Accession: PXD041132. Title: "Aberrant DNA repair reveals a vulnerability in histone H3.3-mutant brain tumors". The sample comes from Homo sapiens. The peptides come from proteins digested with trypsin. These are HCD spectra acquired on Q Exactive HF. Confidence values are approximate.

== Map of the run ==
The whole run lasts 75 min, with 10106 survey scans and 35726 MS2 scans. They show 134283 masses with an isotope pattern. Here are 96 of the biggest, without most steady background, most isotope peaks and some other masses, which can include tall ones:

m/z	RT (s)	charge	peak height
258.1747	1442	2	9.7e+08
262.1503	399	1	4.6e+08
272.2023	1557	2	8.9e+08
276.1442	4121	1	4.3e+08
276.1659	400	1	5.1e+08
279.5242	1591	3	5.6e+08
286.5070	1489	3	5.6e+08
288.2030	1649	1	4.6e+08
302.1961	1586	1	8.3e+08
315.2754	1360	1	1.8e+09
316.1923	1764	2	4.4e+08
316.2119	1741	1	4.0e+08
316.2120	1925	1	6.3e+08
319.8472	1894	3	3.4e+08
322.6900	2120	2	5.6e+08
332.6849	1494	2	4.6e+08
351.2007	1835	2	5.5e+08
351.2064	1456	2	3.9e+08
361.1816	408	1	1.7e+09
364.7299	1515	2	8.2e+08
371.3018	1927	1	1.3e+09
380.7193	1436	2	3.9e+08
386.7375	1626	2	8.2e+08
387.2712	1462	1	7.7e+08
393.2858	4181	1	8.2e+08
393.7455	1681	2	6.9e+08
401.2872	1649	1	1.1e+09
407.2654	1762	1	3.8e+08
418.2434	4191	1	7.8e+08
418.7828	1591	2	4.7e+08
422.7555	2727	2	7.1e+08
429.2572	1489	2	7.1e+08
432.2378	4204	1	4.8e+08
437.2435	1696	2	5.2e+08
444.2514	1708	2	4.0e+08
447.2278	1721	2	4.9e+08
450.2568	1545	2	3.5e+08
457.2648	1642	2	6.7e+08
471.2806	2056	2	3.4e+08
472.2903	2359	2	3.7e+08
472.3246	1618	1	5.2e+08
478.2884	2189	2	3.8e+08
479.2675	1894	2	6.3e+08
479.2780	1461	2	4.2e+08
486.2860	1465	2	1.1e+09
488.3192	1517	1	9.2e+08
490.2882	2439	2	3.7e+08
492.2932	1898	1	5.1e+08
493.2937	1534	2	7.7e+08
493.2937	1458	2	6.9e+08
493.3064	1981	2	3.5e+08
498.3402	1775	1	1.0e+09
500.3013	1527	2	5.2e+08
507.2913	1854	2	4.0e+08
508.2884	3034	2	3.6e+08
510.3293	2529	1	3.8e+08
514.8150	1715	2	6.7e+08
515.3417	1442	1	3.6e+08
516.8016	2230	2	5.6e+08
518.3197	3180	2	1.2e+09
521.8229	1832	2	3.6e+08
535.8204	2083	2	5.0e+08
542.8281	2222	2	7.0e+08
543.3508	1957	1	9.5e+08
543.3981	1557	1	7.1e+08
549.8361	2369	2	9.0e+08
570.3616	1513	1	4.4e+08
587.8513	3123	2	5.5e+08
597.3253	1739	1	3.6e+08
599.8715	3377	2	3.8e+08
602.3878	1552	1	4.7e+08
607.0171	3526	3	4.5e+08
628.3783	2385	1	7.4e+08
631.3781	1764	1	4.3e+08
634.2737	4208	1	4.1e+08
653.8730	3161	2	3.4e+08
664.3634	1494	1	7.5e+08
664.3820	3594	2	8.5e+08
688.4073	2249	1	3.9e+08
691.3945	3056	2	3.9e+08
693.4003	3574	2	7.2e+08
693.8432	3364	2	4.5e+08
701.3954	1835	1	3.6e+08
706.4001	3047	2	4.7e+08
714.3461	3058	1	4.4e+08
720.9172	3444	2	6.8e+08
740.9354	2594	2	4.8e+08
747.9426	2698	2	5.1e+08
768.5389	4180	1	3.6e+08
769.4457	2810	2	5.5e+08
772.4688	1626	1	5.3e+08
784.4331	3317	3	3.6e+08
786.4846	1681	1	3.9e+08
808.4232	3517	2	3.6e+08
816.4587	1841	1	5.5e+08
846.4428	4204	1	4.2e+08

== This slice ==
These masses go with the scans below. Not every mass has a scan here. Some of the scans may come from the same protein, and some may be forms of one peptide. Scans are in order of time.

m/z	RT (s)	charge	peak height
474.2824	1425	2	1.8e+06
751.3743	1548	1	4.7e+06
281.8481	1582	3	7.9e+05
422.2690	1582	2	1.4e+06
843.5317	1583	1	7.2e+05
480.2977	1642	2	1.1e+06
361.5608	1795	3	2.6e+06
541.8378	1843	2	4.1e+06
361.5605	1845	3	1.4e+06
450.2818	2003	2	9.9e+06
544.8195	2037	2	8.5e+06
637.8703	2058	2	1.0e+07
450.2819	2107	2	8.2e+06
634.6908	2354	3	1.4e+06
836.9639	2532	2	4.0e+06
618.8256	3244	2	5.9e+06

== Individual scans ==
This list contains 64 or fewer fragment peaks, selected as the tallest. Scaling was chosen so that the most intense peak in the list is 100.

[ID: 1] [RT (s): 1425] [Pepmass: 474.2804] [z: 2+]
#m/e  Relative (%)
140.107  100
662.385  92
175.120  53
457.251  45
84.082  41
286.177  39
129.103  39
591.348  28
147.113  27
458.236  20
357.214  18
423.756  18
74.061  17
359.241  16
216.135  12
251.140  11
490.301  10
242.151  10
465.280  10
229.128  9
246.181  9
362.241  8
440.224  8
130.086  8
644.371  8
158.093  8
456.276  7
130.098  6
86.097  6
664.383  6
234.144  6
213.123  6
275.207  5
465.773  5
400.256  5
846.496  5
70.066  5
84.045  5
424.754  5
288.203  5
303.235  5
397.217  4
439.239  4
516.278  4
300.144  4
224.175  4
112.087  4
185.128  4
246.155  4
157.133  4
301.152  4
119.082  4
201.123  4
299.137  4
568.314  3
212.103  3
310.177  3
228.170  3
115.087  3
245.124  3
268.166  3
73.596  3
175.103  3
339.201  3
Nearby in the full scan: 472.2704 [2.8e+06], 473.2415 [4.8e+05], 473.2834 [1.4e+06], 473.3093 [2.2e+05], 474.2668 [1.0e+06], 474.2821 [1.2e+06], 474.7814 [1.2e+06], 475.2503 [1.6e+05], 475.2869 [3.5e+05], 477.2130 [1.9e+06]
Annotated peaks: 74.061 -> a1, 84.082 -> Imm-K-NH3, 129.103 -> y1-H2O, 130.086 -> y1-NH3, 147.113 -> y1, 268.166 -> b2-H2O, 275.207 -> y2, 286.177 -> b2, 301.152 -> internal ATGA, 339.201 -> b3-H2O, 357.214 -> b3, 362.241 -> y3, 423.756 -> y8++, 465.280 -> prec-H2O++, 490.301 -> y5, 568.314 -> b6-H2O, 591.348 -> y6, 644.371 -> y7-H2O, 662.385 -> y7
First choice: TK(+56.03)ATGASKK
P(correct): 0.90

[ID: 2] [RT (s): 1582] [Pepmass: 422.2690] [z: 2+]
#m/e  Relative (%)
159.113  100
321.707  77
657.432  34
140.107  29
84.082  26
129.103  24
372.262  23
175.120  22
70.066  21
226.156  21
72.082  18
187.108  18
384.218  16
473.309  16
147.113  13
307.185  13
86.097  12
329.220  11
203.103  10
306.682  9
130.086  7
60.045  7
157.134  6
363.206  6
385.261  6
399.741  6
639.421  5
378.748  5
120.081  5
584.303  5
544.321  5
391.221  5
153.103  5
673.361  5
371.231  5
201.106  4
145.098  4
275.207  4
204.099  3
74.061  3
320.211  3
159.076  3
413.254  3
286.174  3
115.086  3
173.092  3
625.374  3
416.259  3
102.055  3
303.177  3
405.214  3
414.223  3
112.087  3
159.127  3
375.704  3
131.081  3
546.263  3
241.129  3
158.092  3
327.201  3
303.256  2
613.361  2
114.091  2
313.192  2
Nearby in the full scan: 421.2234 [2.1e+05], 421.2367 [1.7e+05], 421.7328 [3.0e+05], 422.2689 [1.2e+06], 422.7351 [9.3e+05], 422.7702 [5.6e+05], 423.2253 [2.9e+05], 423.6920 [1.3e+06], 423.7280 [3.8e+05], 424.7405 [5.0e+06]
Annotated peaks: 60.045 -> a1, 70.066 -> Imm-P, 72.082 -> Imm-V, 74.061 -> Imm-T, 84.082 -> Imm-K-NH3, 129.103 -> y1-H2O, 130.086 -> y1-NH3, 147.113 -> y1, 159.113 -> a2, 187.108 -> b2, 226.156 -> internal PK, 275.207 -> y2, 286.174 -> internal K(+56.03)T, 320.211 -> y5-H2O++, 327.201 -> internal TPK, 329.220 -> y5++, 371.231 -> b3, 372.262 -> y3, 473.309 -> y4, 639.421 -> y5-H2O, 657.432 -> y5
First choice: SVK(+56.03)TPKK
P(correct): 0.90

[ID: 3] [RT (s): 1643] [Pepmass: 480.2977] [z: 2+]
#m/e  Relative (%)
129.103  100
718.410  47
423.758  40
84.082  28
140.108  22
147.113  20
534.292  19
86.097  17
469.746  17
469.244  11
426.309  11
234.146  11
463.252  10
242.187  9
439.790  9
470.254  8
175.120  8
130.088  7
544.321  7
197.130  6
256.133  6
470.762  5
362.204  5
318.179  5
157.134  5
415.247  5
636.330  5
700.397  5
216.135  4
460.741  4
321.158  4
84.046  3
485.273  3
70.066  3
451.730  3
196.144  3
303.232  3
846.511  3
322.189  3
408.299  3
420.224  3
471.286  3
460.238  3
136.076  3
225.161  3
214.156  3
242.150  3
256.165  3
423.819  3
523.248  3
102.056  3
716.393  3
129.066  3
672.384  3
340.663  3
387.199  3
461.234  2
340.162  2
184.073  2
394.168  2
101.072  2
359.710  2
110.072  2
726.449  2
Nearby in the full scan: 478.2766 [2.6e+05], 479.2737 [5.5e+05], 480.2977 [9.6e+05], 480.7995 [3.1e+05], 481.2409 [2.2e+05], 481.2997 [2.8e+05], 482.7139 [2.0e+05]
Annotated peaks: 84.082 -> Imm-K-NH3, 86.097 -> Imm-L/I, 101.072 -> internal GA-CO, 129.066 -> internal GA, 129.103 -> y1-H2O, 130.088 -> y1-NH3, 147.113 -> y1, 216.135 -> y2-H2O, 225.161 -> b2-NH3, 234.146 -> y2, 242.187 -> b2, 256.165 -> internal K(+56.03)A, 359.710 -> y7++, 362.204 -> y4, 408.299 -> b3-H2O, 415.247 -> y8-NH3++, 423.758 -> y8++, 426.309 -> b3, 463.252 -> y5, 534.292 -> y6, 700.397 -> y7-H2O, 718.410 -> y7, 726.449 -> b7, 846.511 -> y8
First choice: LKK(+56.03)ATGASK
P(correct): 0.90

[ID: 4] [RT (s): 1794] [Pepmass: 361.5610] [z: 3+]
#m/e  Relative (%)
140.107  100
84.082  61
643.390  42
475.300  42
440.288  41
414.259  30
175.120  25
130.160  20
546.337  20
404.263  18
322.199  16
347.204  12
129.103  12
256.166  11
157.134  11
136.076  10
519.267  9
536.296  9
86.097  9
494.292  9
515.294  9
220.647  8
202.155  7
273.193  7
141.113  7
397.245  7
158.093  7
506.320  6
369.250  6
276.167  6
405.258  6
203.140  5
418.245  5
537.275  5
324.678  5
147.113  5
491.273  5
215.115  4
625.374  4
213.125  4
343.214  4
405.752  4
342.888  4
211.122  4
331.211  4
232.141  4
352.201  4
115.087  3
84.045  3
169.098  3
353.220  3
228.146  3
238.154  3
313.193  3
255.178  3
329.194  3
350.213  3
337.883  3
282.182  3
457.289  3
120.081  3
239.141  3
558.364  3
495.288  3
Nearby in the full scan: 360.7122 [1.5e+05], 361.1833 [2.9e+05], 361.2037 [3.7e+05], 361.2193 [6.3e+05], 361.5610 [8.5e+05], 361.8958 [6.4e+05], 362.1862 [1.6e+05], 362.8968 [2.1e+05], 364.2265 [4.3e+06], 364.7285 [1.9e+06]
Annotated peaks: 84.082 -> Imm-K-NH3, 157.134 -> a1, 158.093 -> y1-NH3, 175.120 -> y1, 220.647 -> b3++, 238.154 -> b2-H2O, 239.141 -> b2-NH3, 256.166 -> b2, 276.167 -> y2, 313.193 -> y6-H2O++, 322.199 -> y6++, 329.194 -> y3-H2O, 347.204 -> y3, 404.263 -> b7++, 405.258 -> y7-H2O++, 414.259 -> y7++, 418.245 -> y4, 440.288 -> b3, 515.294 -> y5, 625.374 -> y6-H2O, 643.390 -> y6
First choice: K(+56.03)AK(+56.03)KPAATR
P(correct): 0.60
Close rivals: (+56.03)-KAK(+56.03)KPAATR (0.10); something else (0.30)
The doubt is over which residue is modified.

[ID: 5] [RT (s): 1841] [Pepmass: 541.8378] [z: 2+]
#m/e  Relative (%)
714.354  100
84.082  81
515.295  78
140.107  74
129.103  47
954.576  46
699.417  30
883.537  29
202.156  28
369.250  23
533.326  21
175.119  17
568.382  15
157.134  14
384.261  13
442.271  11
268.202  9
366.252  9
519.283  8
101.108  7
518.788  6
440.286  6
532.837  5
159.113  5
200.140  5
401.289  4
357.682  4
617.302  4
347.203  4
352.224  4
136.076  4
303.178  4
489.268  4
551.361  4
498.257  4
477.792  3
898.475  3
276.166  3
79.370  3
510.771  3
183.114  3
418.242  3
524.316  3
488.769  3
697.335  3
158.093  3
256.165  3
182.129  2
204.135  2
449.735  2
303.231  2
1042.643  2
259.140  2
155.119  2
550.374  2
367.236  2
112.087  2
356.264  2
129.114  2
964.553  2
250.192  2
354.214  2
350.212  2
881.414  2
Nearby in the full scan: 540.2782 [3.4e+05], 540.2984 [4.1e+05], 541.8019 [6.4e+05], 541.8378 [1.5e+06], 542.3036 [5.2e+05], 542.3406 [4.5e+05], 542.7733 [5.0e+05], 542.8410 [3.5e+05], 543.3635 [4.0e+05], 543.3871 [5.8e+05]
Annotated peaks: 84.082 -> Imm-K-NH3, 101.108 -> a1, 112.087 -> Imm-R-NH3, 129.114 -> Imm-R, 158.093 -> y1-NH3, 175.119 -> y1, 182.129 -> b2-H2O, 183.114 -> b2-NH3, 200.140 -> b2, 256.165 -> internal AK(+56.03), 259.140 -> y2-NH3, 276.166 -> y2, 347.203 -> y3, 350.212 -> y6++, 356.264 -> a3, 366.252 -> b3-H2O, 367.236 -> b3-NH3, 369.250 -> internal K(+56.03)K(+56.03), 384.261 -> b3, 418.242 -> y4, 440.286 -> internal AK(+56.03)K(+56.03), 442.271 -> y7++, 477.792 -> y8++, 515.295 -> y5, 532.837 -> prec-H2O++, 533.326 -> prec-NH3++, 550.374 -> b4-H2O, 551.361 -> b4-NH3, 568.382 -> b4, 699.417 -> y6, 883.537 -> y7, 954.576 -> y8
First choice: KAK(+56.03)K(+56.03)PAATR
P(correct): 0.90

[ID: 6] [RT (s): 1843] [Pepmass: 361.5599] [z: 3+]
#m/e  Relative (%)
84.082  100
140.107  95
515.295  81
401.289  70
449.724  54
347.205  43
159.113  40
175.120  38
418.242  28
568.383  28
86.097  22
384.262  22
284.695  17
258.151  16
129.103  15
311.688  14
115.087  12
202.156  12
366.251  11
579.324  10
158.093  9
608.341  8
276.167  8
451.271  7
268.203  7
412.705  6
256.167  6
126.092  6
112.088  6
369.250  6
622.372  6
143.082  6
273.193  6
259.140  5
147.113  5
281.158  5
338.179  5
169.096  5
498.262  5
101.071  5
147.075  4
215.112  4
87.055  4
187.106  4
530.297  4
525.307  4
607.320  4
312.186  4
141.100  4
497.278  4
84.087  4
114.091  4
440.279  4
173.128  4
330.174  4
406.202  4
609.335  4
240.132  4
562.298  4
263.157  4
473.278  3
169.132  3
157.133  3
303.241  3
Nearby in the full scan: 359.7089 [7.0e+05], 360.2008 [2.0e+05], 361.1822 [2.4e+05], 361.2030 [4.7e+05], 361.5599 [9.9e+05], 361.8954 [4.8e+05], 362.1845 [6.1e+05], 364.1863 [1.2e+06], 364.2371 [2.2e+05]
Same neutral mass as scan 5, at another charge and at about the same time. Shared peaks include scan 5's b3, b4, y1, y2, y3, y4 and y5.
Annotated peaks: 84.082 -> Imm-K-NH3, 112.088 -> Imm-R-NH3, 158.093 -> y1-NH3, 175.120 -> y1, 258.151 -> y5++, 259.140 -> y2-NH3, 276.167 -> y2, 284.695 -> b4++, 347.205 -> y3, 366.251 -> b3-H2O, 384.262 -> b3, 418.242 -> y4, 515.295 -> y5, 568.383 -> b4
First choice: KAK(+56.03)K(+56.03)PAATR
P(correct): 0.65
Close rivals: K(+56.03)AKK(+56.03)PAATR (0.20)
The doubt is over which residue is modified.

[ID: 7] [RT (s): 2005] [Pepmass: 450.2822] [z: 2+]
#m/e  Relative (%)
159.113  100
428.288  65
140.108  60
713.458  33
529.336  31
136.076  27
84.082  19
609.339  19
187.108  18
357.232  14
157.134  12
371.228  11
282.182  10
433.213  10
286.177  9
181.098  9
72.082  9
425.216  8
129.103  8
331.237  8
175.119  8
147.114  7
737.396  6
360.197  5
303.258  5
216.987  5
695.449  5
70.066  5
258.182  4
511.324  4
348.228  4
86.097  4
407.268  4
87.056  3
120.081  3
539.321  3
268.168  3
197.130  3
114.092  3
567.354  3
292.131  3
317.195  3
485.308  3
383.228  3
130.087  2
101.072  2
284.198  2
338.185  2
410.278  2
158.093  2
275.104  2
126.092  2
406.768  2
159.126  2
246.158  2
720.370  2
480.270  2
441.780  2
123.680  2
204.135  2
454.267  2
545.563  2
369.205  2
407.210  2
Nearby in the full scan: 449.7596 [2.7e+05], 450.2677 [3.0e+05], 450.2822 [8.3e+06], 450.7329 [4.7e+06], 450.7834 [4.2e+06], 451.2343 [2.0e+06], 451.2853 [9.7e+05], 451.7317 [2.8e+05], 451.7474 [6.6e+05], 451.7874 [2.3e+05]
Compared with scan 2, the neutral mass is about 56.03 Da heavier. Shared peaks include scan 2's b2, b3 and y1. Moved by the same mass, divided by the ion's charge: that scan's y2 to 331.237, y3 to 428.288, y4 to 529.336, y5 to 713.458, y5++ to 357.232.
Annotated peaks: 70.066 -> Imm-P, 72.082 -> Imm-V, 84.082 -> Imm-K-NH3, 129.103 -> y1-H2O, 130.087 -> y1-NH3, 147.114 -> y1, 159.113 -> a2, 187.108 -> b2, 258.182 -> internal K(+56.03)T-CO, 268.168 -> internal K(+56.03)T-H2O, 282.182 -> internal PK(+56.03), 284.198 -> internal VK(+56.03), 286.177 -> internal K(+56.03)T, 331.237 -> y2, 348.228 -> y5-H2O++, 357.232 -> y5++, 371.228 -> b3, 383.228 -> internal K(+56.03)TP, 406.768 -> y6++, 410.278 -> y3-H2O, 428.288 -> y3, 454.267 -> b4-H2O, 511.324 -> y4-H2O, 529.336 -> y4, 567.354 -> internal K(+56.03)TPK(+56.03), 695.449 -> y5-H2O, 713.458 -> y5
First choice: SVK(+56.03)TPK(+56.03)K
P(correct): 0.90

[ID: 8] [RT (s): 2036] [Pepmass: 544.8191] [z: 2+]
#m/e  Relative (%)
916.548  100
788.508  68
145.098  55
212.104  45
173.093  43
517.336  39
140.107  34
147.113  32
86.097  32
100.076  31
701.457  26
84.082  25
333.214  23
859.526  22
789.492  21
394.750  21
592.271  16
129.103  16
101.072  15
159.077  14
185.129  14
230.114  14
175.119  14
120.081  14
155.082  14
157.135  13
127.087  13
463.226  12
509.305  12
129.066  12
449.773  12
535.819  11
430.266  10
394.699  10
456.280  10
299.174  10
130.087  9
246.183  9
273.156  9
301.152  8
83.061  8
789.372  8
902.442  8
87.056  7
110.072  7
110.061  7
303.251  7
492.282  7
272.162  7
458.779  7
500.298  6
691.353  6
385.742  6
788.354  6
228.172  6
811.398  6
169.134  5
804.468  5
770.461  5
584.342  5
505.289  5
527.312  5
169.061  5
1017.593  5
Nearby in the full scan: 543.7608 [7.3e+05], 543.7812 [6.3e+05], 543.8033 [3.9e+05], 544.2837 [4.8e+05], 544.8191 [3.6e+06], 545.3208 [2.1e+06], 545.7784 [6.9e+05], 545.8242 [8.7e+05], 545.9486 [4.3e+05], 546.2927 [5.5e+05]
Annotated peaks: 84.082 -> Imm-K-NH3, 101.072 -> internal GA-CO, 129.066 -> internal GA, 129.103 -> y1-H2O, 130.087 -> y1-NH3, 145.098 -> a2, 147.113 -> y1, 155.082 -> b2-H2O, 159.077 -> internal TG, 173.093 -> b2, 212.104 -> b3-H2O, 228.172 -> y2-H2O, 230.114 -> b3, 246.183 -> y2, 272.162 -> internal SK(+56.03), 273.156 -> a4, 301.152 -> b4, 333.214 -> y3, 385.742 -> y6-H2O++, 394.750 -> y6++, 430.266 -> y7++, 449.773 -> y8-H2O++, 456.280 -> internal SK(+56.03)K(+56.03), 458.779 -> y8++, 509.305 -> y9++, 517.336 -> y4, 535.819 -> prec-H2O++, 701.457 -> y5, 859.526 -> y7, 916.548 -> y8, 1017.593 -> y9
First choice: ATGASK(+56.03)K(+56.03)SVK
P(correct): 0.90

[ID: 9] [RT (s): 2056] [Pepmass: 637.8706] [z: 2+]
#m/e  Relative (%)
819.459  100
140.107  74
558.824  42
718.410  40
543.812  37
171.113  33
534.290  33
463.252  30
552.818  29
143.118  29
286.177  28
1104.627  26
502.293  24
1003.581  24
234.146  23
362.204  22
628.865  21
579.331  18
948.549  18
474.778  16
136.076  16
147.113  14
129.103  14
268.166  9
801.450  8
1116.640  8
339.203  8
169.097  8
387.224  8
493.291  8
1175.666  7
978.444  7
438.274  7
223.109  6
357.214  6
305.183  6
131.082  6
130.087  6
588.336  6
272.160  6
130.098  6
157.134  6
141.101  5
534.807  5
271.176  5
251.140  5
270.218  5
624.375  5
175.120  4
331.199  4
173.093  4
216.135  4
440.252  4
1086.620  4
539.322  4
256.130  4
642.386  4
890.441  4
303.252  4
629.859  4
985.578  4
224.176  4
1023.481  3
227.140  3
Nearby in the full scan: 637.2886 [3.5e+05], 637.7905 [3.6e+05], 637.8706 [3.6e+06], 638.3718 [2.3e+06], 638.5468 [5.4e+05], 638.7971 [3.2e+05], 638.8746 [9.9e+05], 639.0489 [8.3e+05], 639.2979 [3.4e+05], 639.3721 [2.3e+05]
Annotated peaks: 129.103 -> y1-H2O, 130.087 -> y1-NH3, 143.118 -> a2, 147.113 -> y1, 171.113 -> b2, 173.093 -> internal AT, 216.135 -> y2-H2O, 234.146 -> y2, 268.166 -> internal TK(+56.03)-H2O, 272.160 -> b3, 286.177 -> internal TK(+56.03), 305.183 -> y3, 339.203 -> internal ATK(+56.03)-H2O, 357.214 -> internal ATK(+56.03), 362.204 -> y4, 387.224 -> internal TK(+56.03)T, 438.274 -> b4-H2O, 463.252 -> y5, 493.291 -> y9-H2O++, 502.293 -> y9++, 534.290 -> y6, 539.322 -> b5-H2O, 543.812 -> y10-H2O++, 552.818 -> y10++, 579.331 -> y11-H2O++, 588.336 -> y11++, 628.865 -> prec-H2O++, 718.410 -> y7, 801.450 -> y8-H2O, 819.459 -> y8, 985.578 -> y9-H2O, 1003.581 -> y9, 1086.620 -> y10-H2O, 1104.627 -> y10, 1175.666 -> y11
First choice: VATK(+56.03)TK(+56.03)ATGASK
P(correct): 0.90

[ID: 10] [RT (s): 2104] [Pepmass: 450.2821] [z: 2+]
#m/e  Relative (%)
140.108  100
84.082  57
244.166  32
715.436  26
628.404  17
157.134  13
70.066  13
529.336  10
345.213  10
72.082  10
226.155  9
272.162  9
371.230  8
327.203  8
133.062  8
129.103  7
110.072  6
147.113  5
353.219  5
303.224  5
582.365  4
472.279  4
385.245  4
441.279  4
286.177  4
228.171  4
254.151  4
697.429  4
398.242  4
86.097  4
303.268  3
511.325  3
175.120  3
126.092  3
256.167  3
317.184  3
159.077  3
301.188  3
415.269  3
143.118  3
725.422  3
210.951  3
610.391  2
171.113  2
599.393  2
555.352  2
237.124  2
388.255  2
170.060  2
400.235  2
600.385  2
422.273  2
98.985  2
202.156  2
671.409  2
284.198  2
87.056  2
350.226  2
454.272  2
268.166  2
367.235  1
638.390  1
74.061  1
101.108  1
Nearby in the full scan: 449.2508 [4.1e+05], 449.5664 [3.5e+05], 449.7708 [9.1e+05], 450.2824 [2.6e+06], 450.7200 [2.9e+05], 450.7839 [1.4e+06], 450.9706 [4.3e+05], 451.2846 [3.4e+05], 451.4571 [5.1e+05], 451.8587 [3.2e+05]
Annotated peaks: 70.066 -> Imm-P, 72.082 -> Imm-V, 74.061 -> Imm-T, 84.082 -> Imm-K-NH3, 101.108 -> Imm-K, 129.103 -> y1-H2O, 147.113 -> y1, 157.134 -> a1, 226.155 -> y2-H2O, 244.166 -> y2, 254.151 -> b2-H2O, 256.167 -> y4-H2O++, 268.166 -> internal K(+56.03)T-H2O, 272.162 -> b2, 284.198 -> internal VK(+56.03), 286.177 -> internal K(+56.03)T, 327.203 -> y3-H2O, 345.213 -> y3, 353.219 -> b3-H2O, 367.235 -> internal VK(+56.03)T-H2O, 371.230 -> b3, 385.245 -> internal VK(+56.03)T, 441.279 -> prec-H2O++, 472.279 -> internal SVK(+56.03)T, 511.325 -> y4-H2O, 529.336 -> y4, 555.352 -> b4, 610.391 -> y5-H2O, 628.404 -> y5, 638.390 -> b5-H2O, 697.429 -> y6-H2O, 715.436 -> y6
First choice: K(+56.03)SVK(+56.03)TPK
P(correct): 0.85
Close rivals: (+56.03)-KSVK(+56.03)TPK (0.05)
The doubt is over which residue is modified.

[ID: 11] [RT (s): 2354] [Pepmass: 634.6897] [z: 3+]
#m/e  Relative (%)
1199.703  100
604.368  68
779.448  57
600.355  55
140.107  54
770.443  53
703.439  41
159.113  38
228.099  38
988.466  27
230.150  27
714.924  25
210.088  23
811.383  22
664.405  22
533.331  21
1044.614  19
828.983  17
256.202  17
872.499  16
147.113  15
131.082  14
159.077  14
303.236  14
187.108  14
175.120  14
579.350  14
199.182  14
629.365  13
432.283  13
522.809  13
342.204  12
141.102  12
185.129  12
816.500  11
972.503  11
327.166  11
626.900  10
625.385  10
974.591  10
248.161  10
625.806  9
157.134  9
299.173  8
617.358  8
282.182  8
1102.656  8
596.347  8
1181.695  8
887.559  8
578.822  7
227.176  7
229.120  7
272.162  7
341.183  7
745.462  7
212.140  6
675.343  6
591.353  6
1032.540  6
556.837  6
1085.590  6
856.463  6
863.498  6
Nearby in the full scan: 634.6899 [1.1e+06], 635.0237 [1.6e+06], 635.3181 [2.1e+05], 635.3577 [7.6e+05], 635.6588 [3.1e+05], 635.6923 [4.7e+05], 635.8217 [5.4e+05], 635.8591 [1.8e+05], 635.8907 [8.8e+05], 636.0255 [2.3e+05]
Annotated peaks: 131.082 -> a2, 147.113 -> y1, 159.077 -> b2, 159.113 -> internal SV-CO, 187.108 -> internal SV, 228.099 -> b3-H2O, 229.120 -> internal VE, 230.150 -> y2-H2O, 248.161 -> y2, 272.162 -> internal SK(+56.03), 327.166 -> b4-H2O, 432.283 -> y3, 533.331 -> y4, 591.353 -> y11-H2O++, 600.355 -> y11++, 604.368 -> y5, 664.405 -> y12++, 703.439 -> y6, 714.924 -> y13++, 770.443 -> y14-H2O++, 779.448 -> y14++, 828.983 -> y15++, 863.498 -> y16-H2O++, 872.499 -> y16++, 887.559 -> y7, 974.591 -> y8, 1102.656 -> y10, 1181.695 -> y11-H2O, 1199.703 -> y11
First choice: ASSVETKPGASK(+56.03)VATK(+56.03)TK
P(correct): 0.90

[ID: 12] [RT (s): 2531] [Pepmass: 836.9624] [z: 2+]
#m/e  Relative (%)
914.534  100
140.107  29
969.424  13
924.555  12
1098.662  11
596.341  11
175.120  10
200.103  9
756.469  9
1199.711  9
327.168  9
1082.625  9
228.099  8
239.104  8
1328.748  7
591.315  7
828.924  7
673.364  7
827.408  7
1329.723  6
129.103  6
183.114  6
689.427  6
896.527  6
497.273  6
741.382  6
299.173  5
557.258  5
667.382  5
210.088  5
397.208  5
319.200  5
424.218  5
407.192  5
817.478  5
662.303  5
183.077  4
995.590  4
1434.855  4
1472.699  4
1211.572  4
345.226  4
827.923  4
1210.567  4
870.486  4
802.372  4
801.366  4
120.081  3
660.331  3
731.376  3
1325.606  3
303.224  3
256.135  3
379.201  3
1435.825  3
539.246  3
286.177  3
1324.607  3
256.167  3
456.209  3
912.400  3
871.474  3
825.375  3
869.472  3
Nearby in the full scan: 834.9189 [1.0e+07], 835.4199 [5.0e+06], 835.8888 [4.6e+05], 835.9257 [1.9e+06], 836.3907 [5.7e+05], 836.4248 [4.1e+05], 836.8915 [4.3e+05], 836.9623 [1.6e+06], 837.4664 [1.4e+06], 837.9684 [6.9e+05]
Annotated peaks: 129.103 -> y1-H2O, 228.099 -> b3-H2O, 319.200 -> y3, 327.168 -> b4-H2O, 456.209 -> b5-H2O, 497.273 -> internal PGASK(+56.03), 557.258 -> b6-H2O, 596.341 -> internal PGASK(+56.03)V, 689.427 -> y6, 741.382 -> b7-H2O, 817.478 -> y8, 896.527 -> y9-H2O, 914.534 -> y9, 1098.662 -> y10, 1199.711 -> y11, 1328.748 -> y12
First choice: ASSVETK(+56.03)PGASK(+56.03)VATK
P(correct): 0.40
Close rivals: something else (0.60)

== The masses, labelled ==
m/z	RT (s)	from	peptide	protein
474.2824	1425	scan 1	TK(+56.03)ATGASKK	H1-1
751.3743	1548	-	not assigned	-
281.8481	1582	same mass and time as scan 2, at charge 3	SVK(+56.03)TPKK	H1-1
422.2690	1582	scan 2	SVK(+56.03)TPKK	H1-1
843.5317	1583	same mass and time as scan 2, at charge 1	SVK(+56.03)TPKK	H1-1
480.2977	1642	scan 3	LKK(+56.03)ATGASK	H1-1
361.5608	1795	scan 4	K(+56.03)AK(+56.03)KPAATR (uncertain)	H1-1, if the peptide is right
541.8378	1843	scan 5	KAK(+56.03)K(+56.03)PAATR	H1-1
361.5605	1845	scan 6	KAK(+56.03)K(+56.03)PAATR (site uncertain)	H1-1
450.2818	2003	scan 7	SVK(+56.03)TPK(+56.03)K	H1-1
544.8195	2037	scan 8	ATGASK(+56.03)K(+56.03)SVK	H1-1
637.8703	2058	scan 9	VATK(+56.03)TK(+56.03)ATGASK	H1-1
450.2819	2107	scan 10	K(+56.03)SVK(+56.03)TPK (site uncertain)	H1-1
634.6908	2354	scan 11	ASSVETKPGASK(+56.03)VATK(+56.03)TK	H1-1
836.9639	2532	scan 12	ASSVETK(+56.03)PGASK(+56.03)VATK (only a guess)	H1-1, if the peptide is right
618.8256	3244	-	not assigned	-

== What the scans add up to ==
- Scans 1, 2, 3, 5, 6, 7, 8, 9, 10 and 11: 8 peptides of Histone H1.1 (H1-1, Q02539). These scans cover residues 114-163 of its 215 residues. Scans 4 and 12 may belong here too.